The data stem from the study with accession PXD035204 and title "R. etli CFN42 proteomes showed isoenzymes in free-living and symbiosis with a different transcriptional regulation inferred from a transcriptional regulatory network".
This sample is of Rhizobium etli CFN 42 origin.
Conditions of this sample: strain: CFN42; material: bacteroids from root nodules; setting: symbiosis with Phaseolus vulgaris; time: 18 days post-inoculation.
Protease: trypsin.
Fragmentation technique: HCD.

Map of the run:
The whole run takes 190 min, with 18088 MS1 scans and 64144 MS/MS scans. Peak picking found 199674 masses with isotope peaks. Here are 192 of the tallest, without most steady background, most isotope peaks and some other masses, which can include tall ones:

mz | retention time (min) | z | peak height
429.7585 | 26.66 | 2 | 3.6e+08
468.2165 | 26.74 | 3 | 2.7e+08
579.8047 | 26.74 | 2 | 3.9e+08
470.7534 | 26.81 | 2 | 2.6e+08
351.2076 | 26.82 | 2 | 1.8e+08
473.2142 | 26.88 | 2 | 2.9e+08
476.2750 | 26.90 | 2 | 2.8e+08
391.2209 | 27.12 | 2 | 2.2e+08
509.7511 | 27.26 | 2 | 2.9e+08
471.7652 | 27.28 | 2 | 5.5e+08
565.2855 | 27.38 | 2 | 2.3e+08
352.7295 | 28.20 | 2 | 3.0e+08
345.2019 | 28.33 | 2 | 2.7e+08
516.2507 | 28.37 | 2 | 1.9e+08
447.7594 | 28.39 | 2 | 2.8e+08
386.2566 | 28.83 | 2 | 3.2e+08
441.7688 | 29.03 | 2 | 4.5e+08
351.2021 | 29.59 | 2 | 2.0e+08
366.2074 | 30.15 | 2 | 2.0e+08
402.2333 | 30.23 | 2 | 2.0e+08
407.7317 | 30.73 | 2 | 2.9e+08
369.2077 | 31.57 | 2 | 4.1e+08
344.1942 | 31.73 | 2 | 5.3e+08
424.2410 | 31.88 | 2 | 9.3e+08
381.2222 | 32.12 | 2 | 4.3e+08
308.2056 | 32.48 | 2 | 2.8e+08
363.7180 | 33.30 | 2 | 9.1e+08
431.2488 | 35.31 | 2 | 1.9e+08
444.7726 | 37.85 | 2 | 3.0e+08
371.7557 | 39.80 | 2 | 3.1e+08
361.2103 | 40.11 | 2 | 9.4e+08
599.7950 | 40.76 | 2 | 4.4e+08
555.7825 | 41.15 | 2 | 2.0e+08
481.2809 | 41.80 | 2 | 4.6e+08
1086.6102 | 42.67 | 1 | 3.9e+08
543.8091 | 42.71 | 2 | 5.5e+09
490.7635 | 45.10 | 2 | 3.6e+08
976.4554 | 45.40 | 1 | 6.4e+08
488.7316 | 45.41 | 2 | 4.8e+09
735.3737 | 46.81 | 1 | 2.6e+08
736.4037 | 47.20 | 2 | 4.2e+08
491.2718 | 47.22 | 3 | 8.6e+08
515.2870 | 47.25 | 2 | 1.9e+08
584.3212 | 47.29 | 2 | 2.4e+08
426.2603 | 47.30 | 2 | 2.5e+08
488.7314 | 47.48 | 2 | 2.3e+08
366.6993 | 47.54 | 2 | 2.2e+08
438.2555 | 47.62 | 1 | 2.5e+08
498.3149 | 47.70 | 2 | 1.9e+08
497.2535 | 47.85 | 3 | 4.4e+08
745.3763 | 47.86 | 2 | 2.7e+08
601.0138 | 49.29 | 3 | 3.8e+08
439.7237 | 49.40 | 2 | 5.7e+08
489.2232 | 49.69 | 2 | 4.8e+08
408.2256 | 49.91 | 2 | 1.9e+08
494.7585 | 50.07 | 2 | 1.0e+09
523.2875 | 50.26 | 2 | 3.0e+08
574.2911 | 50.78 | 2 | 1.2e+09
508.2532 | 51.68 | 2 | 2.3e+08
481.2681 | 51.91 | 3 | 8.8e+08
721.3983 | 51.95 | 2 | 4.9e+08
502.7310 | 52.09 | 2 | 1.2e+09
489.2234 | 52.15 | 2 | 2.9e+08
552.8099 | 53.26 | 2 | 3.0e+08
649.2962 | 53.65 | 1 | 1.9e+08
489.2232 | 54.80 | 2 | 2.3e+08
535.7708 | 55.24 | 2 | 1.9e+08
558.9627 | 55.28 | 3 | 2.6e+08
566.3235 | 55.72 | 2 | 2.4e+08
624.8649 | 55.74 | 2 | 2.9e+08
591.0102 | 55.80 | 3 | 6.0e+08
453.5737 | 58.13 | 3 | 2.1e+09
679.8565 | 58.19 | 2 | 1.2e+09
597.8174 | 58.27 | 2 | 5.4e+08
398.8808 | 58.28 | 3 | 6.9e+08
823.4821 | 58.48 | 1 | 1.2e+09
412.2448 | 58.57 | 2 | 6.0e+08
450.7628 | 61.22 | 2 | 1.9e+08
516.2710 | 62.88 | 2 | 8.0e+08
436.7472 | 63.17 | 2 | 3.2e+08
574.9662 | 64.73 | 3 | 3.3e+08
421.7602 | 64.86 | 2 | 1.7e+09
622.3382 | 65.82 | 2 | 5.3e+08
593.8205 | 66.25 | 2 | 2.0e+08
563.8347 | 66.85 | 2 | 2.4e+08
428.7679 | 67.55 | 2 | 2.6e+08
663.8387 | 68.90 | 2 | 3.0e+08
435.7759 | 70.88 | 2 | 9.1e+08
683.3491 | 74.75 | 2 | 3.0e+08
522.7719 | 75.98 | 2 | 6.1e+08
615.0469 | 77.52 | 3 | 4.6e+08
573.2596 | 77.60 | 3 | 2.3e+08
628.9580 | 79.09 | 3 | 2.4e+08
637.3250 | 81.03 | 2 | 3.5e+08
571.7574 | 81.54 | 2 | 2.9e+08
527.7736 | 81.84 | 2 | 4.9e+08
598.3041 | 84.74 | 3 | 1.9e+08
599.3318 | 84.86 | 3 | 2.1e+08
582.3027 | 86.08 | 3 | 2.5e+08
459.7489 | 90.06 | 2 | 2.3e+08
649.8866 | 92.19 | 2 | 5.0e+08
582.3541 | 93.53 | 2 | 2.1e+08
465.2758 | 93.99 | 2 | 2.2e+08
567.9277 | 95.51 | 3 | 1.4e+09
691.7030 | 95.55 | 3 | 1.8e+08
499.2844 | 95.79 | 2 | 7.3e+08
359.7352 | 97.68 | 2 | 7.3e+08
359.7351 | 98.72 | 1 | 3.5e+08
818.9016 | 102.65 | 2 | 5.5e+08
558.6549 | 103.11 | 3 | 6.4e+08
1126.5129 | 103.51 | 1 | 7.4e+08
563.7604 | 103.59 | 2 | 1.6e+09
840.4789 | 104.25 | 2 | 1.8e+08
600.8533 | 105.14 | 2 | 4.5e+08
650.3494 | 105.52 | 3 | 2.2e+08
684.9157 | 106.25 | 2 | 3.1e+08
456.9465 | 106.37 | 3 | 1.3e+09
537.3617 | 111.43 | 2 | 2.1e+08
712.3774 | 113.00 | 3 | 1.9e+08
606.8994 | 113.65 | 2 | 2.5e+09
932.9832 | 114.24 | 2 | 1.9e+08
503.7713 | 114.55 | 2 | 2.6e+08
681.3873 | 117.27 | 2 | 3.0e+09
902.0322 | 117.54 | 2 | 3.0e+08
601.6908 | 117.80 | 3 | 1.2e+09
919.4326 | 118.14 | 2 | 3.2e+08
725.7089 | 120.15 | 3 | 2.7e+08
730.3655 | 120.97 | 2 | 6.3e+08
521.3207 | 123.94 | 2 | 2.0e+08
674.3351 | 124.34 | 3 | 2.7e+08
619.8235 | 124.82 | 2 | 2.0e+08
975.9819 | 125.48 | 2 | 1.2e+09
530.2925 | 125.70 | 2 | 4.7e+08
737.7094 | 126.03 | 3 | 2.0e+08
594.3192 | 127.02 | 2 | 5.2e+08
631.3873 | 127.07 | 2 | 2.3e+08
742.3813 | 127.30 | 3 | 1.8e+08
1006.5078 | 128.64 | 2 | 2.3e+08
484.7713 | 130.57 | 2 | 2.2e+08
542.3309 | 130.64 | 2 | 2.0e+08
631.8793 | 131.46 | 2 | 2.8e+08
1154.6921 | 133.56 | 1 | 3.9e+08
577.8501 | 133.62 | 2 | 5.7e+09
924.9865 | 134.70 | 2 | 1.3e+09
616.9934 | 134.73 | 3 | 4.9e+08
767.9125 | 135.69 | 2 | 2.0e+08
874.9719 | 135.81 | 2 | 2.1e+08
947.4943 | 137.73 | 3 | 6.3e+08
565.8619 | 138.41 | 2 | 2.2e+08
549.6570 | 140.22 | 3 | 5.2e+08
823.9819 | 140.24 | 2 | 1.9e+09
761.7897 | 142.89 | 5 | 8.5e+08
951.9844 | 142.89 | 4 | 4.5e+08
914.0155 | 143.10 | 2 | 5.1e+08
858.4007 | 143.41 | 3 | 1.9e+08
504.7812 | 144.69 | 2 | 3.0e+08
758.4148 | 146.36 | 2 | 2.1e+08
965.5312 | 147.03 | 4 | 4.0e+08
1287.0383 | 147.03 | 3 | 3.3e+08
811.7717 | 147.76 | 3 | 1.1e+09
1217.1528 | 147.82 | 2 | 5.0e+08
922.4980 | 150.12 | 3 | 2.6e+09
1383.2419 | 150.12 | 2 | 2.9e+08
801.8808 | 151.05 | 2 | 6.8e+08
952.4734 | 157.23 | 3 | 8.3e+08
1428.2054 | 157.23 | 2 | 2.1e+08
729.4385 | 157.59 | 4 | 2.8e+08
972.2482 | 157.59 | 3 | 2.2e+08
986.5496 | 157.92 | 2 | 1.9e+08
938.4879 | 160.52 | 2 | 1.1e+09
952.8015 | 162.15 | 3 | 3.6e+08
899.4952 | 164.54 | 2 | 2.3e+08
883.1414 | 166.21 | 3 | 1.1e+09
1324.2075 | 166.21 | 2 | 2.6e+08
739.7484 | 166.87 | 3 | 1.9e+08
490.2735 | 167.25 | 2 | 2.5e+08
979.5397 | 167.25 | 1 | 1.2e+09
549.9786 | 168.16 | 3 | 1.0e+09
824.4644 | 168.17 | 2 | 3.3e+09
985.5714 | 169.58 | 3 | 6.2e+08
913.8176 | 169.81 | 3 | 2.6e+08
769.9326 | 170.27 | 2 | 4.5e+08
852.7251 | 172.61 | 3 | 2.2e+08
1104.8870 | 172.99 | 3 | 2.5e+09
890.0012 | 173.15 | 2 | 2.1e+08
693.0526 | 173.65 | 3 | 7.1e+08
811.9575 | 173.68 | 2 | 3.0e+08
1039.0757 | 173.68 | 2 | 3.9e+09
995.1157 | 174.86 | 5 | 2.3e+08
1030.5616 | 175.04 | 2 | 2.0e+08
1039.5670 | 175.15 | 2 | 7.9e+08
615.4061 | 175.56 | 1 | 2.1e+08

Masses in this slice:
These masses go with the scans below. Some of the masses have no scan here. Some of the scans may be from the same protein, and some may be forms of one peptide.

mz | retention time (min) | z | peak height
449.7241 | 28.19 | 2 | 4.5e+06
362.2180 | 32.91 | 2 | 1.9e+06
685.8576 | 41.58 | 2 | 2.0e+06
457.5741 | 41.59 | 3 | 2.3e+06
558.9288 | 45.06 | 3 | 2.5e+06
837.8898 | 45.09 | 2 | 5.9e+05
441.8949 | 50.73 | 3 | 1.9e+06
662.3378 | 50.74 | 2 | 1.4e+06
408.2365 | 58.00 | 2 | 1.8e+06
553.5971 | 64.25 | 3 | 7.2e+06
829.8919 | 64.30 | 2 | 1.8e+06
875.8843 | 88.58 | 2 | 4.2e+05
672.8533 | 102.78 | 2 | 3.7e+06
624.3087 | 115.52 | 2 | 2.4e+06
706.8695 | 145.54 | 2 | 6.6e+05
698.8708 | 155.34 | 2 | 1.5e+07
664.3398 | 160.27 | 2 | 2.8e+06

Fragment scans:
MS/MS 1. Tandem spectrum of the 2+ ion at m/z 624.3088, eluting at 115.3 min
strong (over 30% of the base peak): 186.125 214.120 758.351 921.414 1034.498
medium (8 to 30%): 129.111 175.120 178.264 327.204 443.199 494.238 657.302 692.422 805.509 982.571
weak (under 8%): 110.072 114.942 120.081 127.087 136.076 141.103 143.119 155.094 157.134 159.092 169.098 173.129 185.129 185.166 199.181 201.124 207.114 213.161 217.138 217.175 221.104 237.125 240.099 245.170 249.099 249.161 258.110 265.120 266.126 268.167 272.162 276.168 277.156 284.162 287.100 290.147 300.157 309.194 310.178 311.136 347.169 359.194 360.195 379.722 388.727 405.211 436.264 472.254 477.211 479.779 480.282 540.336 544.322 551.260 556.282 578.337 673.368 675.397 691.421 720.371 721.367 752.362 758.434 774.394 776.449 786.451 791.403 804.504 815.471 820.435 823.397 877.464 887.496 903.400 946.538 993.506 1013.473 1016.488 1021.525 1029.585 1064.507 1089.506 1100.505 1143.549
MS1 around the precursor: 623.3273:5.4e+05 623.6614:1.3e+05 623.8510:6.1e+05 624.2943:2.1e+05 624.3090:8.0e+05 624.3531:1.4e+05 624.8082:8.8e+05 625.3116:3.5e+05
Top candidate: NVIYTYFGDR
P(correct): 99%
Peak assignments: 186.125 -> a2; 1034.498 -> y8; 921.414 -> y7; 214.120 -> b2; 758.351 -> y6; 327.204 -> b3; 175.120 -> y1; 657.302 -> y5; 494.238 -> y4; 136.076 -> Y immonium; 249.161 -> internal IY-CO; 185.166 -> internal VI-CO; 120.081 -> F immonium; 347.169 -> y3; 213.161 -> internal VI; 903.400 -> y7-H2O; 477.211 -> y4-NH3; 1016.488 -> y8-H2O; 472.254 -> b4-H2O; 277.156 -> internal IY; 265.120 -> internal YT; 290.147 -> y2; 310.178 -> b3-NH3; 237.125 -> internal YT-CO; 309.194 -> b3-H2O

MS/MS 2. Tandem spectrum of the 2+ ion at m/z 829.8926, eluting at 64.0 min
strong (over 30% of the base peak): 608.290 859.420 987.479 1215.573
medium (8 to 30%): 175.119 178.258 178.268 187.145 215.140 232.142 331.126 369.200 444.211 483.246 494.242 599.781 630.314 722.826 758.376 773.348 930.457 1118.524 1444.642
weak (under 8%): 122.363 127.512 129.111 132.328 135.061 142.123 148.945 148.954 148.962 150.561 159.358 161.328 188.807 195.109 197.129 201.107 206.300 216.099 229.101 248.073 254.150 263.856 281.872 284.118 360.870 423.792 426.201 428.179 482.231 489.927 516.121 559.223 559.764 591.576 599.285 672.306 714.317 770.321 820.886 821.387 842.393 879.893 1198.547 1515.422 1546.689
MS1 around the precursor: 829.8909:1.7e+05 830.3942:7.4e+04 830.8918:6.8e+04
Top candidate: ITGGDPMGATQFNHGR
P(correct): 99%
Peak assignments: 1215.573 -> y11; 608.290 -> y11²⁺; 987.479 -> y9; 859.420 -> y7; 444.211 -> b5; 331.126 -> internal TGGD; 1444.642 -> y14; 215.140 -> b2; 1118.524 -> y10; 773.348 -> y15²⁺; 930.457 -> y8; 187.145 -> a2; 232.142 -> y2; 722.826 -> y14²⁺; 758.376 -> y6; 630.314 -> y5; 483.246 -> y4; 369.200 -> y3; 599.781 -> y11-NH3²⁺; 175.119 -> y1; 494.242 -> y9²⁺; 229.101 -> internal PM; 426.201 -> b5-H2O; 1198.547 -> y11-NH3; 672.306 -> b7; 201.107 -> internal PM-CO; 821.387 -> p-NH3²⁺; 820.886 -> p-H2O²⁺; 559.764 -> y10²⁺; 842.393 -> y7-NH3; 254.150 -> b3-H2O; 216.099 -> internal TGG; 599.285 -> y11-H2O²⁺; 197.129 -> b2-H2O

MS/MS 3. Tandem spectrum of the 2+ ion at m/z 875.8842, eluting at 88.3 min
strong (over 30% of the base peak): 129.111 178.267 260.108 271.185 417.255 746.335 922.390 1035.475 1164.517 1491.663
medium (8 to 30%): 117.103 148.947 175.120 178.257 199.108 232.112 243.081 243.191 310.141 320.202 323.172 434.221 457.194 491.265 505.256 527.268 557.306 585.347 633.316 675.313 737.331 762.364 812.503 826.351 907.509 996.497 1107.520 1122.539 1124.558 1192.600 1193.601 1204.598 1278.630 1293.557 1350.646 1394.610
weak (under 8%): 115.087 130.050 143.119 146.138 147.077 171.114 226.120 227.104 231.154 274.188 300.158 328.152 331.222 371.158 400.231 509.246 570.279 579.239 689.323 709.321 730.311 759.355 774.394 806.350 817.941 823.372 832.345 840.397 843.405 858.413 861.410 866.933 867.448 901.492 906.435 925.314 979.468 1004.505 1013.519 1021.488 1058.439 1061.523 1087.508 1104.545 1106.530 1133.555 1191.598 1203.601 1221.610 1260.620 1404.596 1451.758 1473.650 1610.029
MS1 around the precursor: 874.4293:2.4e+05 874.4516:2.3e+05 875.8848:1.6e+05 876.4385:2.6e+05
Top candidate: VC(+57.02)PTEELC(+57.02)EQAC(+57.02)VR
P(correct): 99%
Peak assignments: 1491.663 -> y12; 746.335 -> y12²⁺; 922.390 -> y7; 260.108 -> b2; 1164.517 -> y9; 1035.475 -> y8; 175.120 -> y1; 1293.557 -> y10; 457.194 -> internal PTEE; 1394.610 -> y11; 762.364 -> y6; 505.256 -> y4; 826.351 -> y13²⁺; 633.316 -> y5; 737.331 -> y12-H2O²⁺; 310.141 -> internal PTE-H2O; 434.221 -> y3; 232.112 -> a2; 328.152 -> internal PTE; 570.279 -> internal PTEEL; 274.188 -> y2; 730.311 -> internal PTEELC(+57.02); 1473.650 -> y12-H2O

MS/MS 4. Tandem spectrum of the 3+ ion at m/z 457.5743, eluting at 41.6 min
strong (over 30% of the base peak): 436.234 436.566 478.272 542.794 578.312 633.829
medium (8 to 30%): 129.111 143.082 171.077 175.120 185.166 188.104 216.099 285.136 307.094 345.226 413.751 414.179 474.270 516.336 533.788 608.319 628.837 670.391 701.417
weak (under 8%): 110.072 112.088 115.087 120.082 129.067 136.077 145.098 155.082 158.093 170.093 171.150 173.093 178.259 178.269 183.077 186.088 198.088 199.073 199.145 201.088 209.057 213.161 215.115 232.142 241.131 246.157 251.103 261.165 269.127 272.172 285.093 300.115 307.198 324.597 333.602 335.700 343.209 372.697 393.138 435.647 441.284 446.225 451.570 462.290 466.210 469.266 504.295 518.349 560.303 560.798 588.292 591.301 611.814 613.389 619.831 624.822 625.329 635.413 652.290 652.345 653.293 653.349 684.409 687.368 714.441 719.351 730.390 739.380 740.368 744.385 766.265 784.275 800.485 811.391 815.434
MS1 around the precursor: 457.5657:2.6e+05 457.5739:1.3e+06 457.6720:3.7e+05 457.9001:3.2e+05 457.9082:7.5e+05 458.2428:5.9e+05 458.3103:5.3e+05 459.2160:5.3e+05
Top candidate: NTAEERPVEIGR
P(correct): 99%
Peak assignments: 578.312 -> y10²⁺; 542.794 -> y9²⁺; 478.272 -> y8²⁺; 175.120 -> y1; 188.104 -> a2; 670.391 -> y6; 628.837 -> y11²⁺; 413.751 -> y7²⁺; 345.226 -> y3; 216.099 -> b2; 533.788 -> y9-H2O²⁺; 474.270 -> y4; 451.570 -> p-H2O³⁺; 155.082 -> internal TA-H2O; 232.142 -> y2; 158.093 -> y1-NH3; 173.093 -> internal TA; 198.088 -> b2-H2O; 269.127 -> b3-H2O; 183.077 -> internal AE-H2O; 619.831 -> y11-H2O²⁺; 469.266 -> y8-H2O²⁺; 335.700 -> y6²⁺; 145.098 -> internal TA-CO; 112.088 -> R-NH3 immonium; 215.115 -> y2-NH3; 199.073 -> b2-NH3; 201.088 -> internal AE

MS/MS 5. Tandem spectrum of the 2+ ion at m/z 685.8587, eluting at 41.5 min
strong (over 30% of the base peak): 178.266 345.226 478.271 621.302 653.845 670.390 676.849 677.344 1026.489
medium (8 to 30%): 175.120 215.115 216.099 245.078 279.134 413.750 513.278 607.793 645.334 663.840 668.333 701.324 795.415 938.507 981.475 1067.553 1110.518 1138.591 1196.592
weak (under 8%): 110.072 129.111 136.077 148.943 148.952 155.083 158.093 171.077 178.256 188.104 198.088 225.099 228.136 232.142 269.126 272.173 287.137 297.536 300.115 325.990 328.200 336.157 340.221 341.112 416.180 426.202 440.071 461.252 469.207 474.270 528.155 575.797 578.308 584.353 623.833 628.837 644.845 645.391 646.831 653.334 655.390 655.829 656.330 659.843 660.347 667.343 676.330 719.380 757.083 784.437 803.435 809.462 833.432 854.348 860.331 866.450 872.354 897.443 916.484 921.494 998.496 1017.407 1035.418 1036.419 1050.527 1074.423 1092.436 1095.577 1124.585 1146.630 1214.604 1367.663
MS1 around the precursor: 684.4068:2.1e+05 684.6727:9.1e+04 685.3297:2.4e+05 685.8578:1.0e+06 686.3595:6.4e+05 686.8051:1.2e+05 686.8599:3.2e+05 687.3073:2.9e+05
The same neutral mass as scan 4, in a different charge state and at about the same time. Shared peaks include scan 4's y2, y3, y4, y6, y7²⁺, y8²⁺, y10²⁺ and y11²⁺.
Top candidate: NTAEERPVEIGR
P(correct): 99%
Peak assignments: 677.344 -> p-NH3²⁺; 345.226 -> y3; 670.390 -> y6; 478.271 -> y8²⁺; 1026.489 -> b9; 676.849 -> p-H2O²⁺; 175.120 -> y1; 413.750 -> y7²⁺; 216.099 -> b2; 1138.591 -> y10-NH3; 1196.592 -> b11; 701.324 -> b6; 1067.553 -> y9-NH3; 215.115 -> y2-NH3; 938.507 -> y8-NH3; 188.104 -> a2; 232.142 -> y2; 287.137 -> b3; 158.093 -> y1-NH3; 809.462 -> y7-NH3; 578.308 -> y10²⁺; 897.443 -> b8; 416.180 -> b4; 998.496 -> a9; 328.200 -> y3-NH3; 474.270 -> y4; 269.126 -> b3-H2O; 198.088 -> b2-H2O; 628.837 -> y11²⁺
Looks chimeric with: ERLNPGQADEED [z=2] - 513.278 -> b4; 795.415 -> b7; 860.331 -> y8; 866.450 -> b8; 981.475 -> b9; 1110.518 -> b10

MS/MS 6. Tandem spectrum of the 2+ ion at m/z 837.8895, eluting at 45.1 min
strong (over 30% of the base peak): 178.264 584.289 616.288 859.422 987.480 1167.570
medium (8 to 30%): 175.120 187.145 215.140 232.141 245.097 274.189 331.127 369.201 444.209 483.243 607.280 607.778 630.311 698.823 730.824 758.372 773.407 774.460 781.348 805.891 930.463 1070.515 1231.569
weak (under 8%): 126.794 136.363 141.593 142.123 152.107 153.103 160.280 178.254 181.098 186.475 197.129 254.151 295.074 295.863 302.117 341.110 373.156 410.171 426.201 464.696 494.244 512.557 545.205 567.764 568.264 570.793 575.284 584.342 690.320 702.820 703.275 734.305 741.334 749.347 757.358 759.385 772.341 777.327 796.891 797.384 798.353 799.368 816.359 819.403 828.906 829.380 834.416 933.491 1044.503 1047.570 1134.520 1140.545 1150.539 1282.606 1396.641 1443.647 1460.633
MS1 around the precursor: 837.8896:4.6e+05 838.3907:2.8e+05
Relative to scan 2, the neutral mass is about 15.99 Da heavier. The peaks in common include scan 2's y3, y4, y5, y6, y7, y8, y9 and y9²⁺. Moved by the same mass, divided by the ion's charge: scan 2's y10 to 1134.520, y10²⁺ to 567.764, y11 to 1231.569, y11²⁺ to 616.288, y14 to 1460.633.
Top candidate: ITGGDPM(+15.99)GATQFNHGR
P(correct): 99%
Peak assignments: 616.288 -> y11²⁺; 584.289 -> y11-CH4SO²⁺; 1167.570 -> y11-CH4SO; 987.480 -> y9; 859.422 -> y7; 1231.569 -> y11; 805.891 -> p-CH4SO²⁺; 331.127 -> internal TGGD; 630.311 -> y5; 215.140 -> b2; 781.348 -> y15²⁺; 232.141 -> y2; 369.201 -> y3; 483.243 -> y4; 444.209 -> b5; 187.145 -> a2; 245.097 -> internal PM(+15.99); 607.778 -> y11-NH3²⁺; 175.120 -> y1; 758.372 -> y6; 930.463 -> y8; 607.280 -> y11-H2O²⁺; 730.824 -> y14²⁺; 1070.515 -> y10-CH4SO; 698.823 -> y14-CH4SO²⁺; 373.156 -> internal PM(+15.99)GA; 749.347 -> y15-CH4SO²⁺; 568.264 -> y10²⁺ M+1; 829.380 -> p-NH3²⁺; 1396.641 -> y14-CH4SO; 567.764 -> y10²⁺; 1134.520 -> y10; 1460.633 -> y14; 426.201 -> b5-H2O; 494.244 -> y9²⁺; 302.117 -> internal PM(+15.99)G; 1282.606 -> y12-CH4SO; 1443.647 -> b14; 197.129 -> b2-H2O; 772.341 -> y15-H2O²⁺; 798.353 -> b9-H2O; 816.359 -> b9; 254.151 -> b3-H2O

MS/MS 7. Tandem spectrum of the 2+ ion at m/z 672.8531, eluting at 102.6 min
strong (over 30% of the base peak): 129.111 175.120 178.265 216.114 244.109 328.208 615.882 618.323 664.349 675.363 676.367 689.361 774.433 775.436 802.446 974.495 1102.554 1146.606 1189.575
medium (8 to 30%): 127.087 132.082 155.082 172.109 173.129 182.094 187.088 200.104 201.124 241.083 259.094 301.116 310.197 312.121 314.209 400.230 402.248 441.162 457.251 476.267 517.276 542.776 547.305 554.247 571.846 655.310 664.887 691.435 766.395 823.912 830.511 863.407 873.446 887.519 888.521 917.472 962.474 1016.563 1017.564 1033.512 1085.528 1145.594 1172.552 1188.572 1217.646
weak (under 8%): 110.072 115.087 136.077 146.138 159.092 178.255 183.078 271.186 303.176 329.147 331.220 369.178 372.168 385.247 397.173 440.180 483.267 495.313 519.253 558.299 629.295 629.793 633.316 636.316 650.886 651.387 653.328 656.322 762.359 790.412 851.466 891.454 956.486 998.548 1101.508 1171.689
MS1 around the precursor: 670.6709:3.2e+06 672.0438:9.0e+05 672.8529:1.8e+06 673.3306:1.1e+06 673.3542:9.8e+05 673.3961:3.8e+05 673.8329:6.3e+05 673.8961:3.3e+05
Top candidate: QAEELVQAGLMR
P(correct): 99%
Peak assignments: 175.120 -> y1; 675.363 -> y6; 774.433 -> y7; 441.162 -> b4-NH3; 172.109 -> a2; 547.305 -> y5; 312.121 -> b3-NH3; 200.104 -> b2; 476.267 -> y4; 1016.563 -> y9; 887.519 -> y8; 182.094 -> b2-H2O; 554.247 -> b5-NH3; 1145.594 -> y10; 440.180 -> b4-H2O; 998.548 -> y9-H2O; 183.078 -> b2-NH3; 329.147 -> b3

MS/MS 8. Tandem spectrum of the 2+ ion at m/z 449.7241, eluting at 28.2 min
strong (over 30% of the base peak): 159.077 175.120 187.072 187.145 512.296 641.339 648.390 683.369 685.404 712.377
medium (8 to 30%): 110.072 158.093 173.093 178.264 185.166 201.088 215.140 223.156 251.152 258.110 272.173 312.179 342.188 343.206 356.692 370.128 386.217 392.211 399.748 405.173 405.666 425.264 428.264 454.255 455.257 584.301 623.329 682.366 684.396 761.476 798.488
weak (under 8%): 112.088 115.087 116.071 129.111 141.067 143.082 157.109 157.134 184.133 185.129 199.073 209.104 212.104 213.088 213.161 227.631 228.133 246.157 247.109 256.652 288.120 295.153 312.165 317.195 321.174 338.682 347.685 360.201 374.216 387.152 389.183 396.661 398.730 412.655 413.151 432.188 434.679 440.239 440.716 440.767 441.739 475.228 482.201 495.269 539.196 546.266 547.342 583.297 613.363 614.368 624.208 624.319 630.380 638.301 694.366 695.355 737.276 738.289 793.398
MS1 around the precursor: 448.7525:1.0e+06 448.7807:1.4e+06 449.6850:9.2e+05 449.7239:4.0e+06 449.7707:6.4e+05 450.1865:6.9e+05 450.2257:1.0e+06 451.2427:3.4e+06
Top candidate: DAAESIHR
P(correct): 99%
Peak assignments: 512.296 -> y4; 712.377 -> y6; 641.339 -> y5; 159.077 -> a2; 187.072 -> b2; 175.120 -> y1; 356.692 -> y6²⁺; 258.110 -> b3; 110.072 -> H immonium; 158.093 -> y1-NH3; 312.179 -> y2; 425.264 -> y3; 251.152 -> internal IH; 223.156 -> internal IH-CO; 201.088 -> internal AE; 173.093 -> internal AE-CO; 623.329 -> y5-H2O; 392.211 -> y7²⁺; 321.174 -> y5²⁺; 112.088 -> R-NH3 immonium; 115.087 -> internal AA-CO; 256.652 -> y4²⁺; 694.366 -> y6-H2O; 295.153 -> y2-NH3; 495.269 -> y4-NH3; 143.082 -> internal AA; 624.319 -> y5-NH3; 695.355 -> y6-NH3; 312.165 -> y5-H2O²⁺; 387.152 -> b4; 288.120 -> internal AES; 440.716 -> p-H2O²⁺; 157.109 -> y1-H2O; 347.685 -> y6-H2O²⁺
Looks chimeric with: TIVEHAAR [z=2] - 215.140 -> b2; 246.157 -> y2; 317.195 -> y3; 454.255 -> y4; 583.297 -> y5; 682.366 -> y6

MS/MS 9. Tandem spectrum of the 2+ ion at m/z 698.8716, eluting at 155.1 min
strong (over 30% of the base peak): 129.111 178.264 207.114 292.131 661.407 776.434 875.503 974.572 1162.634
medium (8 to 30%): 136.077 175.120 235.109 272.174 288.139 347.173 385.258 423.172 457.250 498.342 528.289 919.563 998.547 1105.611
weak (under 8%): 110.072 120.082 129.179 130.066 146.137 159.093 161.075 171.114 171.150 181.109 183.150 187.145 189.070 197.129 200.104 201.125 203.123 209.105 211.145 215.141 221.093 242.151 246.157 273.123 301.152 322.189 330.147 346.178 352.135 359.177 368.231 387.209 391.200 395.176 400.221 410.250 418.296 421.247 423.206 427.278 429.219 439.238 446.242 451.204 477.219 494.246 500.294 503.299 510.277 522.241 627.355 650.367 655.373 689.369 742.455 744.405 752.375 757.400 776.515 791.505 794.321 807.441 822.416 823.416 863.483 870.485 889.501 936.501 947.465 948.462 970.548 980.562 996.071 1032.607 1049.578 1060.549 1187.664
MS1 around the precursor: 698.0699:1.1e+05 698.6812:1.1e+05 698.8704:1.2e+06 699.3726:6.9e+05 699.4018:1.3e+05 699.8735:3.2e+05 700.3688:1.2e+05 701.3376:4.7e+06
Top candidate: AYGMVVDYLPIR
P(correct): 99%
Peak assignments: 875.503 -> y7; 974.572 -> y8; 1162.634 -> y10; 292.131 -> b3; 776.434 -> y6; 207.114 -> a2; 661.407 -> y5; 136.077 -> Y immonium; 385.258 -> y3; 235.109 -> b2; 175.120 -> y1; 423.172 -> b4; 1105.611 -> y9; 288.139 -> internal GMV; 498.342 -> y4; 368.231 -> y3-NH3; 395.176 -> a4; 522.241 -> b5; 494.246 -> a5; 352.135 -> internal YGM; 211.145 -> internal LP; 189.070 -> internal GM; 451.204 -> internal YGMV; 183.150 -> internal LP-CO; 387.209 -> internal GMVV; 161.075 -> internal GM-CO; 221.093 -> internal YG

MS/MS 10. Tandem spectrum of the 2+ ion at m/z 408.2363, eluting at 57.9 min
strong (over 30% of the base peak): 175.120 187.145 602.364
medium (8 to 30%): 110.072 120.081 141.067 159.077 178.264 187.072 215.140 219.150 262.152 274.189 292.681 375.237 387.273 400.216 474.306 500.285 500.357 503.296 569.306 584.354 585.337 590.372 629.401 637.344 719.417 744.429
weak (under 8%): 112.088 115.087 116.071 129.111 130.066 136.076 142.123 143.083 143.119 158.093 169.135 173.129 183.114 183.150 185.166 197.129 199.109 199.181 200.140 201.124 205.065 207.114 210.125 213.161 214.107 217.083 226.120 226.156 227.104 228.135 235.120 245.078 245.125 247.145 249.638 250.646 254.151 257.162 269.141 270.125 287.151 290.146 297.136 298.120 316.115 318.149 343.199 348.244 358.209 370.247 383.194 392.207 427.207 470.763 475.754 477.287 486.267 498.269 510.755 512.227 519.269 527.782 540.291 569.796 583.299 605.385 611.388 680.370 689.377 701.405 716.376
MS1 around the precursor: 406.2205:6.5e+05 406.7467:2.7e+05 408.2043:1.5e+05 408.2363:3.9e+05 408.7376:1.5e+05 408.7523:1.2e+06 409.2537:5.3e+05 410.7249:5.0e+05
Top candidate: ADEILVR
P(correct): 95%
Peak assignments: 175.120 -> y1; 387.273 -> y3; 629.401 -> y5; 500.357 -> y4; 187.072 -> b2; 744.429 -> y6; 159.077 -> a2; 274.189 -> y2; 158.093 -> y1-NH3; 316.115 -> b3; 611.388 -> y5-H2O; 112.088 -> R-NH3 immonium; 257.162 -> y2-NH3; 370.247 -> y3-NH3

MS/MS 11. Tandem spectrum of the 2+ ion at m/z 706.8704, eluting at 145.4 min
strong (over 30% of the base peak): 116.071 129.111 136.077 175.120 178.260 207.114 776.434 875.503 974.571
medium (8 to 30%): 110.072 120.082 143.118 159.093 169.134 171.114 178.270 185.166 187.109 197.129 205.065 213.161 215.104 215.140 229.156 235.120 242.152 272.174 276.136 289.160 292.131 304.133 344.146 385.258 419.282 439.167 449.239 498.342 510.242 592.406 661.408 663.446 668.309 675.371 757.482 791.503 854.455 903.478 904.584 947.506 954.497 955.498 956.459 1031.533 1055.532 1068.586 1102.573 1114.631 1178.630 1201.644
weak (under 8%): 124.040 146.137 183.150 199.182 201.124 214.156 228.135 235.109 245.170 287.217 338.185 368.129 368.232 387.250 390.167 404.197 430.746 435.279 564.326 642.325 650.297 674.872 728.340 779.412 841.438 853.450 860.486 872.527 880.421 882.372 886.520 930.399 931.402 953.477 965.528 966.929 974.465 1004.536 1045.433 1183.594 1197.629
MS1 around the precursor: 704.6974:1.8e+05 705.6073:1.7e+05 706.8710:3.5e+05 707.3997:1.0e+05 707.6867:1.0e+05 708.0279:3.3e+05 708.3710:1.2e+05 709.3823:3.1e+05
Relative to scan 9, the neutral mass is about 16.00 Da heavier. Recurring here: scan 9's b3, y1, y3, y4, y5, y6, y7 and y8. Shifted by that mass: scan 9's b4 to 439.167, y10 to 1178.630.
Top candidate: AYGM(+15.99)VVDYLPIR
P(correct): 99%
Peak assignments: 875.503 -> y7; 175.120 -> y1; 776.434 -> y6; 974.571 -> y8; 136.077 -> Y immonium; 207.114 -> a2; 385.258 -> y3; 661.408 -> y5; 1114.631 -> y10-CH4SO; 1178.630 -> y10; 292.131 -> b3; 439.167 -> b4; 498.342 -> y4; 304.133 -> internal GM(+15.99)V; 235.109 -> b2; 674.872 -> p-CH4SO²⁺; 368.129 -> internal YGM(+15.99); 368.232 -> y3-NH3

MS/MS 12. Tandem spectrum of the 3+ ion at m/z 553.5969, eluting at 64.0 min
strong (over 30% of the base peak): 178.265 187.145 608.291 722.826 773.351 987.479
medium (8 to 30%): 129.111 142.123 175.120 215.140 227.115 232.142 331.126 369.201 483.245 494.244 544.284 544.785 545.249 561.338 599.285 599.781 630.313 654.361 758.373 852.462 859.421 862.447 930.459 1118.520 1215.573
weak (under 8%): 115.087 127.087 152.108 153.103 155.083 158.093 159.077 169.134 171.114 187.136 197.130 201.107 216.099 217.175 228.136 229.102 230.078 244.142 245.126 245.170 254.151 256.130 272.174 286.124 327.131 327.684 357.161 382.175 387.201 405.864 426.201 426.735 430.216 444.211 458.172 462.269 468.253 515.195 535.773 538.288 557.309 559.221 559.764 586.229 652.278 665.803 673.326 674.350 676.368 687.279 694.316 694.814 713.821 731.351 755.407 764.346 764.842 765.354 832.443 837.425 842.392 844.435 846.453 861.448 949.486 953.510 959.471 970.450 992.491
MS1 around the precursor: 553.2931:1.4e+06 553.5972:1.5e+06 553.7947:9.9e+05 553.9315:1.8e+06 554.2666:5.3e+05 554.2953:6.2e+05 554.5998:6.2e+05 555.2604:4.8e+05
Same neutral mass as scan 2, at another charge and at about the same time. The peaks in common include that scan's y9, y9²⁺, y10, y10²⁺, y11, y11²⁺, y14²⁺ and y15²⁺.
Top candidate: ITGGDPMGATQFNHGR
P(correct): 99%
Peak assignments: 608.291 -> y11²⁺; 987.479 -> y9; 187.145 -> a2; 722.826 -> y14²⁺; 773.351 -> y15²⁺; 859.421 -> y7; 215.140 -> b2; 630.313 -> y5; 175.120 -> y1; 1215.573 -> y11; 930.459 -> y8; 331.126 -> internal TGGD; 1118.520 -> y10; 494.244 -> y9²⁺; 599.781 -> y11-NH3²⁺; 758.373 -> y6; 483.245 -> y4; 599.285 -> y11-H2O²⁺; 232.142 -> y2; 369.201 -> y3; 201.107 -> internal PM-CO; 559.764 -> y10²⁺; 694.814 -> y13²⁺ M+1; 357.161 -> internal PMGA; 713.821 -> y14-H2O²⁺; 665.803 -> y12²⁺; 764.842 -> y15-NH3²⁺; 327.131 -> internal GGDP; 229.102 -> internal PM; 694.316 -> y13²⁺; 286.124 -> internal PMG; 764.346 -> y15-H2O²⁺; 230.078 -> internal GGD; 159.077 -> internal TG; 430.216 -> y7²⁺; 197.130 -> b2-H2O; 444.211 -> b5; 970.450 -> y9-NH3; 158.093 -> y1-NH3; 254.151 -> b3-H2O; 216.099 -> internal TGG; 842.392 -> y7-NH3; 426.201 -> b5-H2O
Looks chimeric with: SRWDVSISR [z=2] - 244.142 -> b2; 462.269 -> y4; 545.249 -> b4; 561.338 -> y5; 676.368 -> y6; 731.351 -> b6; 844.435 -> b7; 862.447 -> y7

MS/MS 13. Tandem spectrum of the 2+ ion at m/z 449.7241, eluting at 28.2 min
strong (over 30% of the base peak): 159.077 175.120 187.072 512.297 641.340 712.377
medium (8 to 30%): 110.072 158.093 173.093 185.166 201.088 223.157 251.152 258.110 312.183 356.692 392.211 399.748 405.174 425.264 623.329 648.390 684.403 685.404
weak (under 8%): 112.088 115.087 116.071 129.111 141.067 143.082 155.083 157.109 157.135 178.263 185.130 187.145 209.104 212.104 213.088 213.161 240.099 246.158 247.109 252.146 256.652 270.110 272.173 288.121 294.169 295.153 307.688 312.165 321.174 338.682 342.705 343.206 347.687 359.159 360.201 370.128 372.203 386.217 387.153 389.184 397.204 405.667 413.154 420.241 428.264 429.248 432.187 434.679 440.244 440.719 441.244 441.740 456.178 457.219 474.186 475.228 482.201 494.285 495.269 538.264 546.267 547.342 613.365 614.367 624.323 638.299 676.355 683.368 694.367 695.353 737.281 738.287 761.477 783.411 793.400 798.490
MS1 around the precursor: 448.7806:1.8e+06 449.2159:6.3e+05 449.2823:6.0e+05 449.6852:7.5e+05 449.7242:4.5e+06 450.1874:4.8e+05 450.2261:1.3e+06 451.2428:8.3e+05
Same precursor as scan 8 and at about the same time. Shared peaks include that scan's y3, y4, y4²⁺, y5, y5²⁺, y6, y6²⁺ and y7²⁺.
Top candidate: DAAESIHR
P(correct): 99%
Peak assignments: 512.297 -> y4; 712.377 -> y6; 159.077 -> a2; 641.340 -> y5; 187.072 -> b2; 175.120 -> y1; 356.692 -> y6²⁺; 258.110 -> b3; 312.183 -> y2; 425.264 -> y3; 158.093 -> y1-NH3; 201.088 -> internal AE; 623.329 -> y5-H2O; 110.072 -> H immonium; 173.093 -> internal AE-CO; 251.152 -> internal IH; 392.211 -> y7²⁺; 223.157 -> internal IH-CO; 256.652 -> y4²⁺; 694.367 -> y6-H2O; 321.174 -> y5²⁺; 295.153 -> y2-NH3; 115.087 -> internal AA-CO; 695.353 -> y6-NH3; 112.088 -> R-NH3 immonium; 347.687 -> y6-H2O²⁺; 495.269 -> y4-NH3; 387.153 -> b4; 312.165 -> y5-H2O²⁺; 143.082 -> internal AA; 440.719 -> p-H2O²⁺; 288.121 -> internal AES; 456.178 -> b5-H2O; 474.186 -> b5; 783.411 -> y7; 240.099 -> b3-H2O; 270.110 -> internal AES-H2O; 157.109 -> y1-H2O; 359.159 -> a4; 494.285 -> y4-H2O; 294.169 -> y2-H2O

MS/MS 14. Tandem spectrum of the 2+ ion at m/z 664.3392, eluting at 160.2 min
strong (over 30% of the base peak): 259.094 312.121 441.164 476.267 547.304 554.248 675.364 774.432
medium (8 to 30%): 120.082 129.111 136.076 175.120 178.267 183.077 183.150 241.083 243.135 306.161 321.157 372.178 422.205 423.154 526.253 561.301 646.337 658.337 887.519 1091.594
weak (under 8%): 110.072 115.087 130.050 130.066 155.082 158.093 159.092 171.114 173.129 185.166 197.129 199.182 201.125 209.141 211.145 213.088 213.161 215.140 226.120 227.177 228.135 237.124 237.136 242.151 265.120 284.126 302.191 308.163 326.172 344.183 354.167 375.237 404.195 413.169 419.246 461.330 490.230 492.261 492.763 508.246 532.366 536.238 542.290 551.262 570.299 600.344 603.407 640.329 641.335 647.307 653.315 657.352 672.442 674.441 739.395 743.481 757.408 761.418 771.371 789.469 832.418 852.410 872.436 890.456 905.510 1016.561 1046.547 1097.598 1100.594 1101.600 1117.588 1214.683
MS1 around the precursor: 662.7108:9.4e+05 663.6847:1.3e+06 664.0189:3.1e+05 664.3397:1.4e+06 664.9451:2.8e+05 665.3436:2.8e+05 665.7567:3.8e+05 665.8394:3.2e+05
Compared with scan 7, the neutral mass is about 17.03 Da lighter. Recurring here: that scan's y1, y4, y5, y6, y7, y8 and y9. Moved by the same mass: that scan's b2 to 183.077, b3 to 312.121.
Top candidate: (-17.03)-QAEELVQAGLMR
P(correct): 99%
Peak assignments: 675.364 -> y6; 441.164 -> b4; 774.432 -> y7; 547.304 -> y5; 476.267 -> y4; 259.094 -> internal EE; 312.121 -> b3; 554.248 -> b5; 887.519 -> y8; 175.120 -> y1; 241.083 -> internal EE-H2O; 306.161 -> y2; 658.337 -> y6-NH3; 423.154 -> b4-H2O; 243.135 -> internal EL; 183.077 -> b2; 372.178 -> internal EEL; 526.253 -> a5; 1016.561 -> y9; 653.315 -> b6; 158.093 -> y1-NH3; 536.238 -> b5-H2O; 155.082 -> a2; 413.169 -> a4; 354.167 -> internal EEL-H2O; 284.126 -> a3; 215.140 -> internal EL-CO; 419.246 -> y3; 185.166 -> internal LV-CO; 852.410 -> b8; 213.161 -> internal LV; 757.408 -> y7-NH3; 228.135 -> internal VQ; 171.114 -> internal GL; 242.151 -> internal AGL
Looks chimeric with: LLTASQMSGPIETVADSIR [z=3] - 227.177 -> b2; 375.237 -> y3; 561.301 -> y5; 761.418 -> y7; 890.456 -> y8; 1100.594 -> y10

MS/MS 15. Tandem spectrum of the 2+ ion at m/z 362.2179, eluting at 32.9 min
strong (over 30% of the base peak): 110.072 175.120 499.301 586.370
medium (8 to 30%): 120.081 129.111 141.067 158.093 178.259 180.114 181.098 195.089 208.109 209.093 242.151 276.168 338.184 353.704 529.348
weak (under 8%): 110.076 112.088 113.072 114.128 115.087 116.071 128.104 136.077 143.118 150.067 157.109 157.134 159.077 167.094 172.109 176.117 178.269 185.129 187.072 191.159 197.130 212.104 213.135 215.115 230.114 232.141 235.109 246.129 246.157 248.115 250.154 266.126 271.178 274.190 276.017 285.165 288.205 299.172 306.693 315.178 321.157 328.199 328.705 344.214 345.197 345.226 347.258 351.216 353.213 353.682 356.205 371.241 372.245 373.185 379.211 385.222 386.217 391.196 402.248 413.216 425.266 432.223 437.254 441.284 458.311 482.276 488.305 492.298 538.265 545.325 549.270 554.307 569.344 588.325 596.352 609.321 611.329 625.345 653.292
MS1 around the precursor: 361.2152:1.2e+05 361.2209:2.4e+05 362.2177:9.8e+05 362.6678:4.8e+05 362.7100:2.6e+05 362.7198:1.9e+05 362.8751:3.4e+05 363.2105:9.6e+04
Top candidate: HGALLGR
P(correct): 99%
Peak assignments: 110.072 -> H immonium; 586.370 -> y6; 175.120 -> y1; 195.089 -> b2; 529.348 -> y5; 158.093 -> y1-NH3; 242.151 -> internal GAL; 353.704 -> p-NH3²⁺; 458.311 -> y4; 215.115 -> y2-NH3; 167.094 -> a2; 248.115 -> b3-H2O; 232.141 -> y2; 266.126 -> b3; 328.199 -> y3-NH3; 112.088 -> R-NH3 immonium; 345.226 -> y3; 379.211 -> b4; 157.134 -> internal AL-CO; 353.213 -> p-H2O²⁺; 569.344 -> y6-NH3; 157.109 -> y1-H2O; 351.216 -> a4; 185.129 -> internal AL; 441.284 -> y4-NH3; 492.298 -> b5

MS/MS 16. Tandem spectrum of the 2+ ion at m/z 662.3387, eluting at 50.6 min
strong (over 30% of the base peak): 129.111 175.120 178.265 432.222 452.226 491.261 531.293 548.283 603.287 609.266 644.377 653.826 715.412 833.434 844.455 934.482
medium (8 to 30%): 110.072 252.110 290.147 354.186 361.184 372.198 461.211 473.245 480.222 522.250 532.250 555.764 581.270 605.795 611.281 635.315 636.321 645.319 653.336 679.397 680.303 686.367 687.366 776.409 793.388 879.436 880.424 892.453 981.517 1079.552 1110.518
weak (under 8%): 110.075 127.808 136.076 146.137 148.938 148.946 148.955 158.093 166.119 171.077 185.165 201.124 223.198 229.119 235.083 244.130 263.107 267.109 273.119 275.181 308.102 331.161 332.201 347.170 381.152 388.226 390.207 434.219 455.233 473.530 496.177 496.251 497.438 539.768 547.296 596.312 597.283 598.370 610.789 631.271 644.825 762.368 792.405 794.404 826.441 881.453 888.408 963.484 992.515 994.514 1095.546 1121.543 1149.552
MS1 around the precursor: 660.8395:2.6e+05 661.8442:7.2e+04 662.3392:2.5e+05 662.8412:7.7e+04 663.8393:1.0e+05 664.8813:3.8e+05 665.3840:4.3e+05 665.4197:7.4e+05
Top candidate: LDNHEALVAADR
P(correct): 99%
Peak assignments: 715.412 -> y7; 844.455 -> y8; 175.120 -> y1; 491.261 -> y9²⁺; 653.826 -> p-NH3²⁺; 548.283 -> y10²⁺; 452.226 -> a4; 644.377 -> y6; 609.266 -> b5; 432.222 -> y4; 531.293 -> y5; 605.795 -> y11²⁺; 110.072 -> H immonium; 680.303 -> b6; 981.517 -> y9; 793.388 -> b7; 252.110 -> internal NH; 480.222 -> b4; 653.336 -> p-H2O²⁺; 892.453 -> b8; 473.245 -> b9-H2O²⁺; 361.184 -> y3; 290.147 -> y2; 581.270 -> a5; 1095.546 -> y10; 1149.552 -> b11; 229.119 -> b2; 267.109 -> internal HE; 201.124 -> a2; 539.768 -> y10-NH3²⁺; 381.152 -> internal NHE; 597.283 -> y11-NH3²⁺; 826.441 -> y8-H2O; 496.177 -> internal DNHE; 963.484 -> b9; 273.119 -> y2-NH3; 158.093 -> y1-NH3

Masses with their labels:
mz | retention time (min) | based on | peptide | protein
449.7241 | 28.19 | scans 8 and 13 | DAAESIHR | dihydrouracil dehydrogenase (NAD(+)) (Q2K545)
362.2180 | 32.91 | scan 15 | HGALLGR | dihydrouracil dehydrogenase (NAD(+)) (Q2K545)
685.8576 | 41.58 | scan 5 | NTAEERPVEIGR | dihydrouracil dehydrogenase (NAD(+)) (Q2K545)
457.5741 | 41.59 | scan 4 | NTAEERPVEIGR | dihydrouracil dehydrogenase (NAD(+)) (Q2K545)
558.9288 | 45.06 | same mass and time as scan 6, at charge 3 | ITGGDPM(+15.99)GATQFNHGR | Probable sugar-binding periplasmic protein (Q2K7E8)
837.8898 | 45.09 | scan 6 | ITGGDPM(+15.99)GATQFNHGR | Probable sugar-binding periplasmic protein (Q2K7E8)
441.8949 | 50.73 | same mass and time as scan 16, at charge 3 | LDNHEALVAADR | dihydrouracil dehydrogenase (NAD(+)) (Q2K545)
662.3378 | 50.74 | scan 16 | LDNHEALVAADR | dihydrouracil dehydrogenase (NAD(+)) (Q2K545)
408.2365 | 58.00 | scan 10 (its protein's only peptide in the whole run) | ADEILVR | Probable aryl-alcohol dehydrogenase protein (Q8KL43) (rests on one peptide)
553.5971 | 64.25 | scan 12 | ITGGDPMGATQFNHGR | Probable sugar-binding periplasmic protein (Q2K7E8)
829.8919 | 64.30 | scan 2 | ITGGDPMGATQFNHGR | Probable sugar-binding periplasmic protein (Q2K7E8)
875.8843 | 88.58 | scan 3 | VC(+57.02)PTEELC(+57.02)EQAC(+57.02)VR | dihydrouracil dehydrogenase (NAD(+)) (Q2K545)
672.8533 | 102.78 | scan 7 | QAEELVQAGLMR | Probable sugar-binding periplasmic protein (Q2K7E8)
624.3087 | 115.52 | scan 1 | NVIYTYFGDR | Probable peptide ABC transporter, substrate-binding protein (Q2KDT6)
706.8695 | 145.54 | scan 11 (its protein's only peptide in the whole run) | AYGM(+15.99)VVDYLPIR | afuA3 (rests on one peptide)
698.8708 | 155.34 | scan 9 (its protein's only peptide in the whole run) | AYGMVVDYLPIR | afuA3 (rests on one peptide)
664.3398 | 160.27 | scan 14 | (-17.03)-QAEELVQAGLMR | Probable sugar-binding periplasmic protein (Q2K7E8)

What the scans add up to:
- Scans 2, 6, 7, 12 and 14: 2 peptides of Probable sugar-binding periplasmic protein (RHE_CH02461, Q2K7E8). These scans cover residues 74-101 of its 410 residues.
- Scans 3, 4, 5, 8, 13, 15 and 16: 5 peptides of dihydrouracil dehydrogenase (NAD(+)) (RHE_CH03277, Q2K545). These scans cover residues 29-40, 91-116, 210-216 and 433-440 of its 453 residues.